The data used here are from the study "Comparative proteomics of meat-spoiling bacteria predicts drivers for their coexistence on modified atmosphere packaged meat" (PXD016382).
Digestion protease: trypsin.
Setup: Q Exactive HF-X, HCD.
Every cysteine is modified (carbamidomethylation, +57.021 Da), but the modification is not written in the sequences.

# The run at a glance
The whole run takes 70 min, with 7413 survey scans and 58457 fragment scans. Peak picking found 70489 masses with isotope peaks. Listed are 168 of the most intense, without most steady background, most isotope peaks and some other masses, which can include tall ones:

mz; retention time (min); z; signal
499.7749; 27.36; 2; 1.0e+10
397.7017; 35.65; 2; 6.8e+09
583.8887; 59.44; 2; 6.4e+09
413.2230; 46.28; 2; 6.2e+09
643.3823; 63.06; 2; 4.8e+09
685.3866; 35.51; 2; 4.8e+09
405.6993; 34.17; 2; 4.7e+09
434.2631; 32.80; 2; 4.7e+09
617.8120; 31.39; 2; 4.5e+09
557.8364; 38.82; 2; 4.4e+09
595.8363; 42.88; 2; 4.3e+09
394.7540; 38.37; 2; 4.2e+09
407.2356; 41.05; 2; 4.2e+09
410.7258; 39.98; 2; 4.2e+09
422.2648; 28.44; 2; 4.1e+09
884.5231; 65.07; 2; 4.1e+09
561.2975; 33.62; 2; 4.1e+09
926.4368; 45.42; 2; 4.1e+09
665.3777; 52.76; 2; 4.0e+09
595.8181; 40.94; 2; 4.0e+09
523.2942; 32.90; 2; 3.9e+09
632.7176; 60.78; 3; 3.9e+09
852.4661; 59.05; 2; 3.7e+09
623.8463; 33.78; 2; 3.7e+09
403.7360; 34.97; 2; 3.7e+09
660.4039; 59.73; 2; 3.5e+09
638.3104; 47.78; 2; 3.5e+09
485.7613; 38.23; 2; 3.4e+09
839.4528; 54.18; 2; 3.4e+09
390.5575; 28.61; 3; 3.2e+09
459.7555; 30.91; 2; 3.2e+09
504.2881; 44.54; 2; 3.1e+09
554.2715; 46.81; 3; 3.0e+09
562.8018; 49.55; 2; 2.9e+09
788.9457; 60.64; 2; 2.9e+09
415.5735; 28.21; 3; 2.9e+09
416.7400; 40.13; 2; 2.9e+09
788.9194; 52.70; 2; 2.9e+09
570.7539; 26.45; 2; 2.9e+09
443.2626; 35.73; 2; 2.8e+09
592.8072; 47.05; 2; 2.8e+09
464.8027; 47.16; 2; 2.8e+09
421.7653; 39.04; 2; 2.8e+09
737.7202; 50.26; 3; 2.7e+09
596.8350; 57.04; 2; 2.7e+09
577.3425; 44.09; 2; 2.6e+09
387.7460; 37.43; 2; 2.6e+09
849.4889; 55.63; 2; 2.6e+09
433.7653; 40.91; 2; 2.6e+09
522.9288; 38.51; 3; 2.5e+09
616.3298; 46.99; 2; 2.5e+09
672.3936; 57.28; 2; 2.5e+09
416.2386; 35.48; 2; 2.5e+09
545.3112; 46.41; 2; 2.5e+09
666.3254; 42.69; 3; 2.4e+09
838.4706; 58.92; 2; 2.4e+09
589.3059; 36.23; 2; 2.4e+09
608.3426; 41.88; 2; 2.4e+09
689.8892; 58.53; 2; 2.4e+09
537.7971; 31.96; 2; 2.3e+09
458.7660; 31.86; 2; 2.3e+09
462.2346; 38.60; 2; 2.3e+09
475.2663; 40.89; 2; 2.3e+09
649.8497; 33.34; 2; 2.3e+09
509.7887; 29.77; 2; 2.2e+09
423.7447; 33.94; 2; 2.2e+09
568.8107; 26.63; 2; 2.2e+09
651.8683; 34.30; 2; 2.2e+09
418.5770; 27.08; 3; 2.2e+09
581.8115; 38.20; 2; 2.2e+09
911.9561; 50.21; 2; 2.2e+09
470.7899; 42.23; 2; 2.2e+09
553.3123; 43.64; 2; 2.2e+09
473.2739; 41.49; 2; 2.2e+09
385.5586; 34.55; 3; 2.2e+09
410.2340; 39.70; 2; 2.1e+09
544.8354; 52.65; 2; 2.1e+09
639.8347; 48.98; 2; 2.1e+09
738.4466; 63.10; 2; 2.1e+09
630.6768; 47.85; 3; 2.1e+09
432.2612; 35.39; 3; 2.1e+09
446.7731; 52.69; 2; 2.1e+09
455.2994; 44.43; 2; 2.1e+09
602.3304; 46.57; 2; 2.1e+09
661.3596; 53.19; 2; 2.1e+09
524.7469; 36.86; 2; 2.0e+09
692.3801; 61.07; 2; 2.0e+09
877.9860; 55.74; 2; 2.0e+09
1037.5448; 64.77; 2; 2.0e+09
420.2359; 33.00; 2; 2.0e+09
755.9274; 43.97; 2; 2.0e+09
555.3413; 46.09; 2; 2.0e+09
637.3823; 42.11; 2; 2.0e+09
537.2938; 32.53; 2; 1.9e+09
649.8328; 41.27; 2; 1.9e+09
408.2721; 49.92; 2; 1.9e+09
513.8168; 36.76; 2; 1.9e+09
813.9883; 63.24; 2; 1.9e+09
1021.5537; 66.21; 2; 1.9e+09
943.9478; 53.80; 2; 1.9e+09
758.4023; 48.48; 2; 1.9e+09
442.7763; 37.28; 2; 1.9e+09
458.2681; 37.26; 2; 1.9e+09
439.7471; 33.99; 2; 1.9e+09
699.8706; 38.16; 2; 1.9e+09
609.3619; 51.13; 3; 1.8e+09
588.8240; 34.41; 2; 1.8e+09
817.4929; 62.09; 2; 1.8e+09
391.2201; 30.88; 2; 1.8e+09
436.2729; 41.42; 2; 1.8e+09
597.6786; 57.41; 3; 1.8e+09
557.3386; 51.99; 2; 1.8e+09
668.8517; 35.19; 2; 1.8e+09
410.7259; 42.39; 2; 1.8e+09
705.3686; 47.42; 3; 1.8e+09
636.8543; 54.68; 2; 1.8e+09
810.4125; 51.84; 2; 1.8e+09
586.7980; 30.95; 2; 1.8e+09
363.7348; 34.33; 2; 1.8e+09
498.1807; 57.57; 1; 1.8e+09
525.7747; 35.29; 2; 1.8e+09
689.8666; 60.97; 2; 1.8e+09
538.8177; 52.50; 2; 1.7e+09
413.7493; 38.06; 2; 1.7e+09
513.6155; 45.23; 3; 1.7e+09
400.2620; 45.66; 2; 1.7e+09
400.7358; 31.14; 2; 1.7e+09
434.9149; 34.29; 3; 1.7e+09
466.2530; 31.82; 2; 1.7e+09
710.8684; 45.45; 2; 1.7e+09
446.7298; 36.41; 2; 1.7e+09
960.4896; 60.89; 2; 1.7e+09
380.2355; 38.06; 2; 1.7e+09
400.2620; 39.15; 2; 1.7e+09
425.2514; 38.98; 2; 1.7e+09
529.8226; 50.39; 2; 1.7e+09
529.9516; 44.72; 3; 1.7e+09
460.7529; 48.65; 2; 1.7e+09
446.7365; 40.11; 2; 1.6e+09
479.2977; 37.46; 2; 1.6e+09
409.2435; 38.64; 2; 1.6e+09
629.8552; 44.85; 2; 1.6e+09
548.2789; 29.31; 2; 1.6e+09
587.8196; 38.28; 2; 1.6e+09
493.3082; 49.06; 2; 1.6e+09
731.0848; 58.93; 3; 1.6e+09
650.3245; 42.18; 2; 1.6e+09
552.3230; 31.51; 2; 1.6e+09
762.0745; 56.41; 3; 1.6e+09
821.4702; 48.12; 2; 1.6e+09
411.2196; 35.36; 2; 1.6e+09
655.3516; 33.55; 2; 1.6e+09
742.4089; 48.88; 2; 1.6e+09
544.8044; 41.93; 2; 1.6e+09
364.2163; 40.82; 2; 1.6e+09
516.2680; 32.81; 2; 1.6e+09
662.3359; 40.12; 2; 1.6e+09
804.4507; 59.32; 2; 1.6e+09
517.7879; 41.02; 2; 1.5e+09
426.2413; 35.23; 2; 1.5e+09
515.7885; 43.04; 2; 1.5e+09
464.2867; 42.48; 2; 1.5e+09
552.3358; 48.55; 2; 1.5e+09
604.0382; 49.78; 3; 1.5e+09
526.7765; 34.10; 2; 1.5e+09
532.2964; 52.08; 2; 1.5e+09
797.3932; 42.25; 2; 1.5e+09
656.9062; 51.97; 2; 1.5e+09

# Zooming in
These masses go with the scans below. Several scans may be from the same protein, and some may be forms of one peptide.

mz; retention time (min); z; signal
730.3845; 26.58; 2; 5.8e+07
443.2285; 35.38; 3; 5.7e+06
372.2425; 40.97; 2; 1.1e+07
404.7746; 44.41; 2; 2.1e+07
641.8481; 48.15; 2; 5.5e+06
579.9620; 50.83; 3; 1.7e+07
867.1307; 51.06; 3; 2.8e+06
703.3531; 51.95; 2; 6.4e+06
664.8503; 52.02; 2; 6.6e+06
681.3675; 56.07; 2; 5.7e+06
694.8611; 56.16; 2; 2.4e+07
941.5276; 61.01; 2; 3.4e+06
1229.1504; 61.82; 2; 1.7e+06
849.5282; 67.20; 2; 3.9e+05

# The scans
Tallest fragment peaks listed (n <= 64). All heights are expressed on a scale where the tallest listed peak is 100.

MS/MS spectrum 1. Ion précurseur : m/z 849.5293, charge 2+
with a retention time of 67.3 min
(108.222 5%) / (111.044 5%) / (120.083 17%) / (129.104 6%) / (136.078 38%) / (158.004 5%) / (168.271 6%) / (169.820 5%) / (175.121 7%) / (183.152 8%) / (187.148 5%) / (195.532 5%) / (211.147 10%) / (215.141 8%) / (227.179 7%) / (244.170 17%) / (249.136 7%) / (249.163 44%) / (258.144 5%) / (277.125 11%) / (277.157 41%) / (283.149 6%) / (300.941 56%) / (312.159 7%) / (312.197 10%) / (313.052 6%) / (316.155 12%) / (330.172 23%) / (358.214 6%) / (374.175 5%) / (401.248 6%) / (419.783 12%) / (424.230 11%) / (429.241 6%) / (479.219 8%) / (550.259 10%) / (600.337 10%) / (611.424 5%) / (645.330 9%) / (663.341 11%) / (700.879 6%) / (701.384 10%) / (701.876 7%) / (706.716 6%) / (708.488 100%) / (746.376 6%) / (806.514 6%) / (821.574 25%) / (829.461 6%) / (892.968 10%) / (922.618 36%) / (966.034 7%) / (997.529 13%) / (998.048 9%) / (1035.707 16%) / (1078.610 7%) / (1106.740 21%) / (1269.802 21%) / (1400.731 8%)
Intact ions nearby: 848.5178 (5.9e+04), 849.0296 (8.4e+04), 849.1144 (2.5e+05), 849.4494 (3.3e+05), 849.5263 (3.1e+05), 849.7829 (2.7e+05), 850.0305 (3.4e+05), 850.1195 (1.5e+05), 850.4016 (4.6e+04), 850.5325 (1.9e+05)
Ion assignments: y6 at 708.488; Y immonium at 136.078; y8 at 922.618; y7 at 821.574; b3 at 330.172; y11 at 1269.802; y10 at 1106.740; y9 at 1035.707; int(TDV) at 316.155; b6 at 663.341; int(LP) at 211.147; int(TLP) at 312.197; b6-H2O at 645.330; b2 at 215.141; int(LP-CO) at 183.152; int(TDVY) at 479.219; b3-H2O at 312.159; y1 at 175.121; int(LL) at 227.179; b4 at 429.241; y5 at 611.424; a2 at 187.148
Putative IDs:
#1 ITDVYALTLPPLLIR: 99%

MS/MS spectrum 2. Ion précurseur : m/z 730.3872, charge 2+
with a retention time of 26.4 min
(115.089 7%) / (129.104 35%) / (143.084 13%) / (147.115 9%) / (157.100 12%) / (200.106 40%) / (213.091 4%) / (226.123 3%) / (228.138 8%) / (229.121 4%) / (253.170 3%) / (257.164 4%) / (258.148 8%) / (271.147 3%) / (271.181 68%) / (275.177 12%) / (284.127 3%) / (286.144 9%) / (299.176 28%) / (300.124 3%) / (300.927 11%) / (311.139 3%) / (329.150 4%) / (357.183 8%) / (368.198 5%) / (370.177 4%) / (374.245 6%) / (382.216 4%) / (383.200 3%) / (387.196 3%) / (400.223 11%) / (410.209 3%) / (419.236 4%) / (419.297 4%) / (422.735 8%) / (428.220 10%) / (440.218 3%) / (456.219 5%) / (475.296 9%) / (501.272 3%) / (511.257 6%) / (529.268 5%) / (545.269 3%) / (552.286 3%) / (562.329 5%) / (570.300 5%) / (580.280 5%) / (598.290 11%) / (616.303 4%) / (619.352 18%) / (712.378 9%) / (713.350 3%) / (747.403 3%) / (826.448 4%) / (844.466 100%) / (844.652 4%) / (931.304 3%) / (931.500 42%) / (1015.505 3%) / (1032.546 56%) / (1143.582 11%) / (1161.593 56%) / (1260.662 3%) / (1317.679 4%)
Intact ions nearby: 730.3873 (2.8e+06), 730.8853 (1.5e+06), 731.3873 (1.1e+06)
Ion assignments: y8 at 844.466; a4 at 271.181; y11 at 1161.593; y10 at 1032.546; y9 at 931.500; b3 at 200.106; y1-H2O at 129.104; b4 at 299.176; y6 at 619.352; b2 at 143.084; y2 at 275.177; int(GV) at 157.100; b7-H2O at 598.290; a5 at 400.223; y11-H2O at 1143.582; b5 at 428.220; y1 at 147.115; y4 at 475.296; int(GVE) at 286.144; int(AGVE) at 357.183; y2-NH3 at 258.148; y8²⁺ at 422.735; int(VQ) at 228.138; a2 at 115.089; y3 at 374.245; b6-H2O at 511.257; y5 at 562.329; int(PQGSTV) at 570.300; b6 at 529.268; y8-H2O at 826.448; b7 at 616.303; y13 at 1317.679; int(VE) at 229.121; y2-H2O at 257.164; int(SPQG) at 370.177; b5-H2O at 410.209; a6 at 501.272; int(PQ) at 226.123; int(GVET) at 387.196; y12 at 1260.662
Putative IDs:
#1 AAGVETSPQGSTVQK: 99%

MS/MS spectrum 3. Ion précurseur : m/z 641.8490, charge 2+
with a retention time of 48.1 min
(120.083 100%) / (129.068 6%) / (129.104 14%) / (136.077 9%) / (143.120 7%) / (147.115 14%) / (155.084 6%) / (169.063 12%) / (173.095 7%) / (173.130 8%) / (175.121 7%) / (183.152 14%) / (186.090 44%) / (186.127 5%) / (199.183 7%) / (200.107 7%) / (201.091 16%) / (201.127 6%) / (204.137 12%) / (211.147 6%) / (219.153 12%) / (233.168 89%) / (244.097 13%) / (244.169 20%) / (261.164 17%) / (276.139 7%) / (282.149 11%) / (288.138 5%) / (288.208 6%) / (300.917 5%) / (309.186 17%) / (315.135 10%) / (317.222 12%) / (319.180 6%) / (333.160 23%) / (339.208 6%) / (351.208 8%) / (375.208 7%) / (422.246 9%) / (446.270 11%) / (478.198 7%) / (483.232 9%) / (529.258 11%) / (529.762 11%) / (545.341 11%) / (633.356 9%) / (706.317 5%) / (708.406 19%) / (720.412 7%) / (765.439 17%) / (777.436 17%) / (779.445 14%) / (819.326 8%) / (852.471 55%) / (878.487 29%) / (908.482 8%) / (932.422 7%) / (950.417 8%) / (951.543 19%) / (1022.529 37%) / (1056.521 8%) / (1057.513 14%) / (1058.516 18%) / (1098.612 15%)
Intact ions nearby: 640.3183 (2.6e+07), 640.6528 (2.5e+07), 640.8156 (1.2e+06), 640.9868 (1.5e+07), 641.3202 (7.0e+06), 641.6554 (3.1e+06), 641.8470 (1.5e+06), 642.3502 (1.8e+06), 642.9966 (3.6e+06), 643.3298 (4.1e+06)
Ion assignments: F immonium at 120.083; a2 at 233.168; y9 at 1022.529; y6 at 708.406; b2 at 261.164; y7 at 779.445; y1-H2O at 129.104; y1 at 147.115; y3 at 317.222; y2 at 204.137; y5 at 545.341; y4 at 446.270; int(NEA) at 315.135; Y immonium at 136.077; y8 at 908.482; b3 at 375.208; int(NEAY) at 478.198; y2-H2O at 186.127
Putative IDs:
#1 FINEAYVELGK: 99%

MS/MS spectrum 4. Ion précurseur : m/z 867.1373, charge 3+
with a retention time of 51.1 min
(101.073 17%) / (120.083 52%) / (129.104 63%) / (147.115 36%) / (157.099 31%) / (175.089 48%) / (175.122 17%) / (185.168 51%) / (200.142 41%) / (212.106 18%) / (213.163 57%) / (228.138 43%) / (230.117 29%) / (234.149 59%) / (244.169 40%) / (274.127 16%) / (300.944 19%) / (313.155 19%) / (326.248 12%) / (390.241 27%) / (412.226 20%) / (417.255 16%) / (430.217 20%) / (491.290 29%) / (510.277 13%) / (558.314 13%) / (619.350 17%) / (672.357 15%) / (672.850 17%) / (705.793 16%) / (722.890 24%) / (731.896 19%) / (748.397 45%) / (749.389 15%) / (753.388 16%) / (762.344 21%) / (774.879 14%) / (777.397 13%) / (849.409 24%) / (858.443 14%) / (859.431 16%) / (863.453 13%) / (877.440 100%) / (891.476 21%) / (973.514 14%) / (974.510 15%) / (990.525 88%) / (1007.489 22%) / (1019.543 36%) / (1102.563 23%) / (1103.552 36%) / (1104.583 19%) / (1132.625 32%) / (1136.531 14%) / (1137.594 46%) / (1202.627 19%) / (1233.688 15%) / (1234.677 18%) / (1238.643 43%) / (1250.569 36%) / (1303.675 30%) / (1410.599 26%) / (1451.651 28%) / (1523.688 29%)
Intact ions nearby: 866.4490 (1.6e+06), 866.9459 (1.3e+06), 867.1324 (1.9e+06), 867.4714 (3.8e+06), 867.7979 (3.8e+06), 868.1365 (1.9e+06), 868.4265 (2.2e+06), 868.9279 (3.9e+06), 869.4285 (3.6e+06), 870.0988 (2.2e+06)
Ion assignments: y8 at 877.440; y9 at 990.525; a2 at 129.104; y2 at 234.149; F immonium at 120.083; y10 at 1137.594; y7 at 748.397; y11 at 1238.643; b3 at 228.138; a3 at 200.142; b10 at 1019.543; y1 at 147.115; b11 at 1132.625; b2 at 157.099; int(TQ) at 230.117; y5 at 491.290; y4 at 390.241; b14-H2O²⁺ at 722.890; b9 at 891.476; y8-H2O²⁺ at 430.217; b5-H2O at 412.226; b14²⁺ at 731.896; int(TQ-H2O) at 212.106; y6 at 619.350; Q immonium at 101.073; y8-H2O at 859.431; b12 at 1233.688; b10²⁺ at 510.277
Putative IDs:
#1 GVATTPHNIQLTQTFIEEQTGVSK: 90%

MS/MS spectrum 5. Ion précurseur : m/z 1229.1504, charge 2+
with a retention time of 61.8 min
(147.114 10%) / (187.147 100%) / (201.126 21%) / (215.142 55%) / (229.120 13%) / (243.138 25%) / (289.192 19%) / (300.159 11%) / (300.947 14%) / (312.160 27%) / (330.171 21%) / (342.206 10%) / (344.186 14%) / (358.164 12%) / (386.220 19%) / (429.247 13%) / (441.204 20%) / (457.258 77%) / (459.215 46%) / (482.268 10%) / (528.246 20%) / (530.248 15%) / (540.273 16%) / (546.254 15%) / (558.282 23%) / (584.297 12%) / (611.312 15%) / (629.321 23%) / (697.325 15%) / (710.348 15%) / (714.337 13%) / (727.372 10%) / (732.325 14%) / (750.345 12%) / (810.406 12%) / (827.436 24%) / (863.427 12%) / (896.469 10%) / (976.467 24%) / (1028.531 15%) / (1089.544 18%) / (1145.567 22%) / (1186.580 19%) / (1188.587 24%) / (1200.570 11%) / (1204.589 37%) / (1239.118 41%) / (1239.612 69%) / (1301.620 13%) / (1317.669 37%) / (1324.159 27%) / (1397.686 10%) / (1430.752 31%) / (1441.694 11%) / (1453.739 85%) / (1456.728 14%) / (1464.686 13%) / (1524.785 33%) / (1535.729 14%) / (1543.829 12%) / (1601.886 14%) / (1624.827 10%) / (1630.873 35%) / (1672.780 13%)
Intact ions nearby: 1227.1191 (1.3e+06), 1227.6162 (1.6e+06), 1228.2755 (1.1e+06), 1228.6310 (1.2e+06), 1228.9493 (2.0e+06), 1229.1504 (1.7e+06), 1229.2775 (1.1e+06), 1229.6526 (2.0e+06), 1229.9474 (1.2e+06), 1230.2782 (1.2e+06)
Ion assignments: y11 at 1204.589; y12 at 1317.669; y15 at 1630.873; y13 at 1430.752; b8 at 827.436; y9 at 976.467; y6-NH3 at 629.321; b2 at 201.126; y11-H2O at 1186.580; y3 at 289.192; y10 at 1089.544; b7-NH3 at 697.325; b7 at 714.337; b4 at 429.247; y14 at 1543.829; int(DEI) at 358.164; b8-NH3 at 810.406; y1 at 147.114; int(LVE) at 342.206; b9-H2O at 896.469
Putative IDs:
#1 SLVEGNNISLLLDINSEDEIAAK: 90%

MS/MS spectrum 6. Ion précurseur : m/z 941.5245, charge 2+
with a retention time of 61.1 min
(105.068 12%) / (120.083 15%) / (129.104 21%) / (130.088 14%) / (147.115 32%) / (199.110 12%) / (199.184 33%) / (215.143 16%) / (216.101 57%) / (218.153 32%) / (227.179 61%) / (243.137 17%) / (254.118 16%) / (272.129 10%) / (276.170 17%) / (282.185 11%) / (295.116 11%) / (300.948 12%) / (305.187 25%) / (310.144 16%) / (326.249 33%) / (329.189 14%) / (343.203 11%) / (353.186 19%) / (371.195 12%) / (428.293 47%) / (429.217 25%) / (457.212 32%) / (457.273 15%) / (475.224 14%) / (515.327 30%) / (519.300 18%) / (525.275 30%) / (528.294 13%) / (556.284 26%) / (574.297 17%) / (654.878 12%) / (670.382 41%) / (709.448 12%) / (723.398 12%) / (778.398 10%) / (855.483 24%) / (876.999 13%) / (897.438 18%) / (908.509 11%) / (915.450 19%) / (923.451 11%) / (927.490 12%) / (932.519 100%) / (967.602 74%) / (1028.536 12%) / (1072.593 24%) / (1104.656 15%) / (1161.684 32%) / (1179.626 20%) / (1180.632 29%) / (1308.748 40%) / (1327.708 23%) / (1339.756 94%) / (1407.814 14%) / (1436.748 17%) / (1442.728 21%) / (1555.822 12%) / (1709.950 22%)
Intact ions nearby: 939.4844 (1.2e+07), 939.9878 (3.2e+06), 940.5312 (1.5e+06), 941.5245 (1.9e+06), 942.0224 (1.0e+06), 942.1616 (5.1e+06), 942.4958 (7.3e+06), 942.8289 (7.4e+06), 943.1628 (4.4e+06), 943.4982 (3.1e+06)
Ion assignments: precursor-H2O²⁺ at 932.519; y10 isotope at 1180.632; y10 at 1179.626; y2 at 276.170
Putative IDs:
#1 VLVLDYGSQYNQLITR: 60%
#2 FIPGNSWLHRIDARAK at M+1: 5%

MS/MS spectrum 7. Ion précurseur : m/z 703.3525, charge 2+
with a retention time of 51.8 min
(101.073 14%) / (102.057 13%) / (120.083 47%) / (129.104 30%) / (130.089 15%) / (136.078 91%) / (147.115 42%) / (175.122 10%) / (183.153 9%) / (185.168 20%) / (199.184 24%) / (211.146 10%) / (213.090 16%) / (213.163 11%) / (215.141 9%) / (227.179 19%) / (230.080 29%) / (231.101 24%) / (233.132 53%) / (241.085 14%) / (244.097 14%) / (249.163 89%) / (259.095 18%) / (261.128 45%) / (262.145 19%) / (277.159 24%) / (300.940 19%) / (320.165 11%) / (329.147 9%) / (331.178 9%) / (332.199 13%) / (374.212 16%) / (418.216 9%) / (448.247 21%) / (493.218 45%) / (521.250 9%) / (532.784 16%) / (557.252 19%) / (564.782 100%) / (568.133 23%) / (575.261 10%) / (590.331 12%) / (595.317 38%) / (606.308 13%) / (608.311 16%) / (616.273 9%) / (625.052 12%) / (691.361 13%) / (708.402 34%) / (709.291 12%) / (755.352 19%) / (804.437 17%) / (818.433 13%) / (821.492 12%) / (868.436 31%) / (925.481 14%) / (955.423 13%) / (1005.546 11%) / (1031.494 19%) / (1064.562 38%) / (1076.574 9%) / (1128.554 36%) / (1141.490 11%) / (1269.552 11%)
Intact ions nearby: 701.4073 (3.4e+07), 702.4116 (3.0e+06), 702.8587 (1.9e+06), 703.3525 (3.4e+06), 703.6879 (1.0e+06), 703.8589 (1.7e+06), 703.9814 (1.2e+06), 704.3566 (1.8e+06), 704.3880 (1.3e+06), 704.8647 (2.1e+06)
Ion assignments: y9²⁺ at 564.782; Y immonium at 136.078; a2 at 249.163; F immonium at 120.083; y1 at 147.115; y9-CH4SO at 1064.562; y9 at 1128.554; y7 at 868.436; y1-H2O at 129.104; b2 at 277.159; y6 at 755.352; y8 at 1031.494; y7-CH4SO at 804.437; y9-CH4SO²⁺ at 532.784; y5 at 608.311; b3 at 374.212; y1-NH3 at 130.089; y3 at 332.199; E immonium at 102.057; int(PYLM(ox)) at 521.250
Putative IDs:
#1 IYPYLM(ox)FENAK at M+1: 90%

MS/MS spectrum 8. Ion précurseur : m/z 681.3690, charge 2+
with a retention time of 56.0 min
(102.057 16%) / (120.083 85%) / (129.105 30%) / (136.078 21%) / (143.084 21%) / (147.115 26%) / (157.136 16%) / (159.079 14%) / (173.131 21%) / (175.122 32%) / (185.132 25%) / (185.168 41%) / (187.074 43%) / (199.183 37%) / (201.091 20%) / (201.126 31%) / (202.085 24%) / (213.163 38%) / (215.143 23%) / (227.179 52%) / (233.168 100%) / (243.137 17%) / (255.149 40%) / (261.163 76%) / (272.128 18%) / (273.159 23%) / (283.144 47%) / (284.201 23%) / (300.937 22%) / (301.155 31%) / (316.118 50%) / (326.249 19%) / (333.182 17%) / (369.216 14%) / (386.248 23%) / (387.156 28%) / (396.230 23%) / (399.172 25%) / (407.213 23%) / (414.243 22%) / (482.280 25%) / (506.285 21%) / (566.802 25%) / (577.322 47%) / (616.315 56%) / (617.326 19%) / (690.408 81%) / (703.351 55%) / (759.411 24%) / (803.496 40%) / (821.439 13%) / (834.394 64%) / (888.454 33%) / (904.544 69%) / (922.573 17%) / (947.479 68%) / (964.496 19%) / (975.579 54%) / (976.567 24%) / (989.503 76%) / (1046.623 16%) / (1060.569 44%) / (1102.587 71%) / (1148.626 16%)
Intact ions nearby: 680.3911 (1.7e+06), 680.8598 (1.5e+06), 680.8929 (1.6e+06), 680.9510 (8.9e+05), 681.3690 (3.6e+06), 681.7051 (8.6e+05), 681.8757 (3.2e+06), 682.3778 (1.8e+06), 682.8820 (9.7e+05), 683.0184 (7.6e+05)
Ion assignments: y6 at 690.408; y8 at 904.544; y9 at 975.579; b3 at 316.118; y5 at 577.322; b2 at 187.074; y7 at 803.496; y1 at 175.122; b4 at 387.156; y3 at 407.213; int(LAV) at 284.201; y4 at 506.285; int(EAA) at 272.128; y10 at 1046.623; E immonium at 102.057; a2 at 159.079
Putative IDs:
#1 ADEAATILAVTMR: 99%
Probably mixed in: FLLTENELLDR [z=2] - b2 at 261.163; y6 at 759.411; y7 at 888.454; y8 at 989.503; y9 at 1102.587

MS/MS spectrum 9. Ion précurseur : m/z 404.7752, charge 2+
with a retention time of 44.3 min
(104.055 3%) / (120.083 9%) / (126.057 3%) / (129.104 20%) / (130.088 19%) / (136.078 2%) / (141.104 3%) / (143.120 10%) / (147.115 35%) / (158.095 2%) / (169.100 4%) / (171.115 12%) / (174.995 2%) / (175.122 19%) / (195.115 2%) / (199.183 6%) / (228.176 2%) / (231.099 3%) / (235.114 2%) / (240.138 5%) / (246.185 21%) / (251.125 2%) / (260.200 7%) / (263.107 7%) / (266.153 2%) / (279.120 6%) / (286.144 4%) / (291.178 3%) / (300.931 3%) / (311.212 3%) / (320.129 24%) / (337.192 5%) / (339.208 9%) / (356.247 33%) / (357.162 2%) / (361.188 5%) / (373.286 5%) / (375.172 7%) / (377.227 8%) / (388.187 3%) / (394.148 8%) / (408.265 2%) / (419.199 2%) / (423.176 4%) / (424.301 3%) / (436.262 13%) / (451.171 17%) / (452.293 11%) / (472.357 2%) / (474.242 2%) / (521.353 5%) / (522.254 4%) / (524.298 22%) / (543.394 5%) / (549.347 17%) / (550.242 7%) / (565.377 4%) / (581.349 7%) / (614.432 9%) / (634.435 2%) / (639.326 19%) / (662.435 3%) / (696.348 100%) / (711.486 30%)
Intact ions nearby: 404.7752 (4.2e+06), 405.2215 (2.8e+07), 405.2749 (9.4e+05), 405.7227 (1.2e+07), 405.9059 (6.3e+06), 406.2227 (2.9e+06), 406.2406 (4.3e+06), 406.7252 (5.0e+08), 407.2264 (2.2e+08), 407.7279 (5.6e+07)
Ion assignments: y1 at 147.115; y1-NH3 at 130.088; b4 at 452.293; b5 at 565.377; b6 at 662.435
Putative IDs:
#1 QILPIPK: 75%

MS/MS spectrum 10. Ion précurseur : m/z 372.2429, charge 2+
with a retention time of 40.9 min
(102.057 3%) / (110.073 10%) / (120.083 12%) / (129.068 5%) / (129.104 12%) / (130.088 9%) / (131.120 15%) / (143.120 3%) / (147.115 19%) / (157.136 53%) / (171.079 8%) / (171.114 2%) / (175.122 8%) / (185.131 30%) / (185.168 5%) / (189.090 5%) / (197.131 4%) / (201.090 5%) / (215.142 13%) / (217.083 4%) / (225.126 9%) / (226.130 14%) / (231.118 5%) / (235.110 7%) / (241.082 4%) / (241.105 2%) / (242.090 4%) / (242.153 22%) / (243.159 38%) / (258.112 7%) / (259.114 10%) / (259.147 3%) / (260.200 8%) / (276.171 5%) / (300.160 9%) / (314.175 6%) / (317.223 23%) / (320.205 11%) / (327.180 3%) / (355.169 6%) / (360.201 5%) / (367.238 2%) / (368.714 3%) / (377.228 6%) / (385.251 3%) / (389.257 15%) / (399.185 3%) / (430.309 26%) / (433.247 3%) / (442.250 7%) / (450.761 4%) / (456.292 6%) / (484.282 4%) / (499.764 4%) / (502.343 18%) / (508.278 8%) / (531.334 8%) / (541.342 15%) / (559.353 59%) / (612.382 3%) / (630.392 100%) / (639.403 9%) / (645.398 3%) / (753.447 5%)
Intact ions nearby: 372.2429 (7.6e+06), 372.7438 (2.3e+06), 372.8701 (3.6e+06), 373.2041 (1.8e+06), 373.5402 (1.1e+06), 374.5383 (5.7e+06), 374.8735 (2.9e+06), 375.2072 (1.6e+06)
Ion assignments: y6 at 630.392; y5 at 559.353; a2 at 157.136; b2 at 185.131; y4 at 430.309; y3 at 317.223; y1 at 147.115; y5-H2O at 541.342; y1-H2O at 129.104; int(ELG) at 300.160; y1-NH3 at 130.088; y2 at 260.200; b3 at 314.175; a5 at 456.292; int(AE) at 201.090; b5 at 484.282; E immonium at 102.057; y6-H2O at 612.382; int(LG-CO) at 143.120; int(LG) at 171.114
Putative IDs:
#1 LAELGLK: 99%
Probably mixed in: TDFNHLITR [z=3] - y1 at 175.122; b2 at 217.083; y2 at 276.171; y3 at 389.257; y4 at 502.343; y5 at 639.403; y6 at 753.447

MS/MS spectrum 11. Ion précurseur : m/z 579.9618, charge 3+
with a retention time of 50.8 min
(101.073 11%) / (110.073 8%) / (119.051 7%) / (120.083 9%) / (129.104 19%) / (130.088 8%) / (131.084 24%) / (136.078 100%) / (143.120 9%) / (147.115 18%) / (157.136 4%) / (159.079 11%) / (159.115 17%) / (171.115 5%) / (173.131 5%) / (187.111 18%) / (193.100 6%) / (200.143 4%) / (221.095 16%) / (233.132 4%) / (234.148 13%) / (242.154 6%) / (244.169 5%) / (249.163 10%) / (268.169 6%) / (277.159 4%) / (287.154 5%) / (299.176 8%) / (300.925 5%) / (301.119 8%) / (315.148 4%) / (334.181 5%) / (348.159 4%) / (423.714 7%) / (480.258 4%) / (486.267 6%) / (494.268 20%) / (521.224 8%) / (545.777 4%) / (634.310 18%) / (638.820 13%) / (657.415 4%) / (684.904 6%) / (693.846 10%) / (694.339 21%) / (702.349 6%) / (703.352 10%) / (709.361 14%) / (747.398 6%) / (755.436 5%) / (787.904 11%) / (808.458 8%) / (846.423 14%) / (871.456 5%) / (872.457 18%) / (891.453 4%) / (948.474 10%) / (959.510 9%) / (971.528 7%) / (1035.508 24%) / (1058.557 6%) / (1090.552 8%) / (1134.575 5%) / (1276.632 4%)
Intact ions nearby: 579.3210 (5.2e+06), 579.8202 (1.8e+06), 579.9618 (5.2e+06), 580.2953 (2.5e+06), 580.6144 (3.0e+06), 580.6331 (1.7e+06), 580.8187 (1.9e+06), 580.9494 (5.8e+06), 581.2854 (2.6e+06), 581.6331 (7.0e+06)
Ion assignments: Y immonium at 136.078; y11-NH3²⁺ at 694.339; y4 at 494.268; y1-H2O at 129.104; y1 at 147.115; b2 at 221.095; y7 at 846.423; y6 at 709.361; y2 at 234.148; y10²⁺ at 638.820; Q immonium at 101.073; y13²⁺ at 787.904; y11-H2O²⁺ at 693.846; int(GI-CO) at 143.120; y8 at 959.510; H immonium at 110.073; int(GIQ) at 299.176; y1-NH3 at 130.088; y9 at 1090.552; y7²⁺ at 423.714; int(IQ) at 242.154; a2 at 193.100; int(GI) at 171.115; b3 at 334.181; int(QW-CO) at 287.154; y8²⁺ at 480.258; int(QW) at 315.148; y10 at 1276.632; y9²⁺ at 545.777; int(PYS) at 348.159
Putative IDs:
#1 YGIQWMLHSQPYSK: 99%

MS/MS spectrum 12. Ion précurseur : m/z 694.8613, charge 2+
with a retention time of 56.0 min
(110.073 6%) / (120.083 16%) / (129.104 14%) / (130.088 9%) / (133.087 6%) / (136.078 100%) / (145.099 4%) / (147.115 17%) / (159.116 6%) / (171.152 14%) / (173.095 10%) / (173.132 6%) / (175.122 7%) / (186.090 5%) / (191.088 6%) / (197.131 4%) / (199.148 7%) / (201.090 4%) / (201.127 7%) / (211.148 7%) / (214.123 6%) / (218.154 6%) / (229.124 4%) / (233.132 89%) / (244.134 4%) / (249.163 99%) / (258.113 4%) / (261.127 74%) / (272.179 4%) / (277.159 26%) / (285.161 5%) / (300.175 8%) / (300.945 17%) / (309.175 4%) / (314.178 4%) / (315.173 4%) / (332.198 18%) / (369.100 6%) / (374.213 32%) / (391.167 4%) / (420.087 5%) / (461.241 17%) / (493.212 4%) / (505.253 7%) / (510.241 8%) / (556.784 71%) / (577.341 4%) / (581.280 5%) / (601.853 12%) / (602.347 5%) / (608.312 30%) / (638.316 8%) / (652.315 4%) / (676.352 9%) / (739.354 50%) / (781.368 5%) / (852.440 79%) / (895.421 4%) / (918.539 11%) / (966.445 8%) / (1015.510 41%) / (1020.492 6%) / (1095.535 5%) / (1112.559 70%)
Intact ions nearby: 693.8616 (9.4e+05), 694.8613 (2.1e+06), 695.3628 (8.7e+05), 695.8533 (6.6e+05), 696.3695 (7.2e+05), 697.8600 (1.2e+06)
Ion assignments: Y immonium at 136.078; a2 at 249.163; int(YP-CO) at 233.132; y7 at 852.440; int(YP) at 261.127; y9²⁺ at 556.784; y9 at 1112.559; y6 at 739.354; y8 at 1015.510; b3 at 374.213; y5 at 608.312; b2 at 277.159; y3 at 332.198; y4 at 461.241; y1 at 147.115; F immonium at 120.083; y1-H2O at 129.104; y1-NH3 at 130.088; y10²⁺ at 638.316; y2-NH3 at 201.127; int(PYLM) at 505.253; y2 at 218.154; int(NA) at 186.090; int(PYLMFE) at 781.368; y9-NH3 at 1095.535; int(FEN) at 391.167; y3-NH3 at 315.173
Putative IDs:
#1 IYPYLMFENAK: 99%

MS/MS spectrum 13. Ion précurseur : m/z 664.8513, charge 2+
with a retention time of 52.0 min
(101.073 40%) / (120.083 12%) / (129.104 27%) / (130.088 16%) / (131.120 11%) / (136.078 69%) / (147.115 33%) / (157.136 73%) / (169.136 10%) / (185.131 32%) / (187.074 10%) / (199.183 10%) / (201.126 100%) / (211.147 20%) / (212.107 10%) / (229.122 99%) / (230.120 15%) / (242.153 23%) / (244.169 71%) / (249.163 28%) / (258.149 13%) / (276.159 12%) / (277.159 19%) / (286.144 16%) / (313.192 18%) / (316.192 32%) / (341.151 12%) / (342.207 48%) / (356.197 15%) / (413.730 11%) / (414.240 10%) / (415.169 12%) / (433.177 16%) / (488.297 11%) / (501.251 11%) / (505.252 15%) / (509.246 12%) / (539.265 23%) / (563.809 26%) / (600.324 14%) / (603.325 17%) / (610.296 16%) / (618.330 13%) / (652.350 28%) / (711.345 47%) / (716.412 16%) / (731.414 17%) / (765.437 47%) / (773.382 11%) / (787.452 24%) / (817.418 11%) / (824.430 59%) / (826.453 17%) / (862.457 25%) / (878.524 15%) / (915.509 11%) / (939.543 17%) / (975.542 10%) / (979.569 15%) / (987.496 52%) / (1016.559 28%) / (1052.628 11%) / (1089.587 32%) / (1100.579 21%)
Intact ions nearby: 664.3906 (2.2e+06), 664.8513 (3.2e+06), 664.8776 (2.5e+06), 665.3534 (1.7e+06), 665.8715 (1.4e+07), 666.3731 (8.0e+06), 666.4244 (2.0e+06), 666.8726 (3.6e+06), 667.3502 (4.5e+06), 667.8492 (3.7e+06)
Ion assignments: a2 at 201.126; b2 at 229.122; Y immonium at 136.078; y8 at 824.430; y9 at 987.496; b3 at 342.207; y7 at 711.345; y1 at 147.115; int(LTT) at 316.192; y1-H2O at 129.104; y10 at 1100.579; y6 at 610.296; y1-NH3 at 130.088; y5 at 509.246
Putative IDs:
#1 DILYLTTSSGMK: 99%

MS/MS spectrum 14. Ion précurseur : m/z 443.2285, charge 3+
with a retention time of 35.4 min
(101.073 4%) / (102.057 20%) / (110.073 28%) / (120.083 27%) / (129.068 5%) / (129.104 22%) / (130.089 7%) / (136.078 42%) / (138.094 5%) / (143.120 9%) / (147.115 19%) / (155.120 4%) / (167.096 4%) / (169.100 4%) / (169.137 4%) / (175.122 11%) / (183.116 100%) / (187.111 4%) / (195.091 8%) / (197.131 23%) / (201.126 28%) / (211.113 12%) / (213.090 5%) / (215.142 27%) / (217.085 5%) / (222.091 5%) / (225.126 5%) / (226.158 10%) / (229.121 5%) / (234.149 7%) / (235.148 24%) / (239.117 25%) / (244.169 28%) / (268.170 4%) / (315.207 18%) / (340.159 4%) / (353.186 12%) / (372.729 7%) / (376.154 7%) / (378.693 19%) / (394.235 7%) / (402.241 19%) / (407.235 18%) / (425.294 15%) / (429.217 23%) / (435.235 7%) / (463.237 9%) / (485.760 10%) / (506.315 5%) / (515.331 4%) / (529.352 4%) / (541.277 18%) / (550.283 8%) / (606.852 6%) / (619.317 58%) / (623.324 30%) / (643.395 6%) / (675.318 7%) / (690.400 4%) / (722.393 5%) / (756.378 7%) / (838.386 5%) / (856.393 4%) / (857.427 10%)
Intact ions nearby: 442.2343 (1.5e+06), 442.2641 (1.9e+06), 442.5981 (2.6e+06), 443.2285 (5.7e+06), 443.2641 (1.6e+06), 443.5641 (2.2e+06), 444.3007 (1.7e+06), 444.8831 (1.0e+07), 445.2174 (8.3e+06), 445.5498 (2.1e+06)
Ion assignments: y5 at 619.317; Y immonium at 136.078; y2 at 244.169; H immonium at 110.073; a2 at 201.126; y7²⁺ at 429.217; y1-H2O at 129.104; a1 at 102.057; y6²⁺ at 378.693; y1 at 147.115; y9-H2O²⁺ at 541.277; y3 at 407.235; b2-H2O at 211.113; y2-H2O at 226.158; y7 at 857.427; y8²⁺ at 485.760; y9²⁺ at 550.283; y1-NH3 at 130.089; y6 at 756.378; int(PDY) at 376.154; b2 at 229.121; b3-H2O at 340.159
Putative IDs:
#1 EVEITHPDYPK: 99%

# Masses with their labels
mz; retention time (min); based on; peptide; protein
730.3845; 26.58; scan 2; AAGVETSPQGSTVQK; luxS
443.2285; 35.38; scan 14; EVEITHPDYPK; Nitric oxide synthase oxygenase (A0A1D2KTT3)
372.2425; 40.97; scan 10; LAELGLK; Nitric oxide synthase oxygenase (A0A1D2KTT3)
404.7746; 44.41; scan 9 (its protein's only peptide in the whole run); QILPIPK (uncertain); Glycosyltransferase family 2 protein (A0AAW9JYT1), if the peptide is right (rests on one peptide)
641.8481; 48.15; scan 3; FINEAYVELGK; Nitric oxide synthase oxygenase (A0A1D2KTT3)
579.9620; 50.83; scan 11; YGIQWMLHSQPYSK; VOC family protein (A0A1D2JZY2)
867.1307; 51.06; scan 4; GVATTPHNIQLTQTFIEEQTGVSK; Uncharacterized protein (A0A1D2K9E6)
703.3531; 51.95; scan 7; IYPYLM(ox)FENAK at M+1; VOC family protein (A0A1D2JZY2)
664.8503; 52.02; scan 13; DILYLTTSSGMK; DNA-binding response regulator (A0A1D2KXN5)
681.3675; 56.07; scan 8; ADEAATILAVTMR; Uncharacterized protein (A0A1D2K9E6)
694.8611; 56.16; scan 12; IYPYLMFENAK; VOC family protein (A0A1D2JZY2)
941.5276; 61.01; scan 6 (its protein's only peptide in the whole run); VLVLDYGSQYNQLITR (uncertain); guaA, if the peptide is right (rests on one peptide)
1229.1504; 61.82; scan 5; SLVEGNNISLLLDINSEDEIAAK; VOC family protein (A0A1D2JZY2)
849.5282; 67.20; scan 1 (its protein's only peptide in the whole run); ITDVYALTLPPLLIR; N-acetyltransferase (A0A291KFT7) (rests on one peptide)

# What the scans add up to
- Scans 3, 10 and 14: 3 peptides of Nitric oxide synthase oxygenase (CNY62_08175, A0A1D2KTT3). These scans cover residues 17-27 and 192-209 of its 370 residues.
- Scans 4 and 8: 2 peptides of Uncharacterized protein (CNY62_02495, A0A1D2K9E6). These scans cover residues 68-104 of its 154 residues.
- Scans 5, 7, 11 and 12: 3 peptides of VOC family protein (CNY62_08895, A0A1D2JZY2). These scans cover residues 4-14, 74-96 and 133-146 of its 150 residues.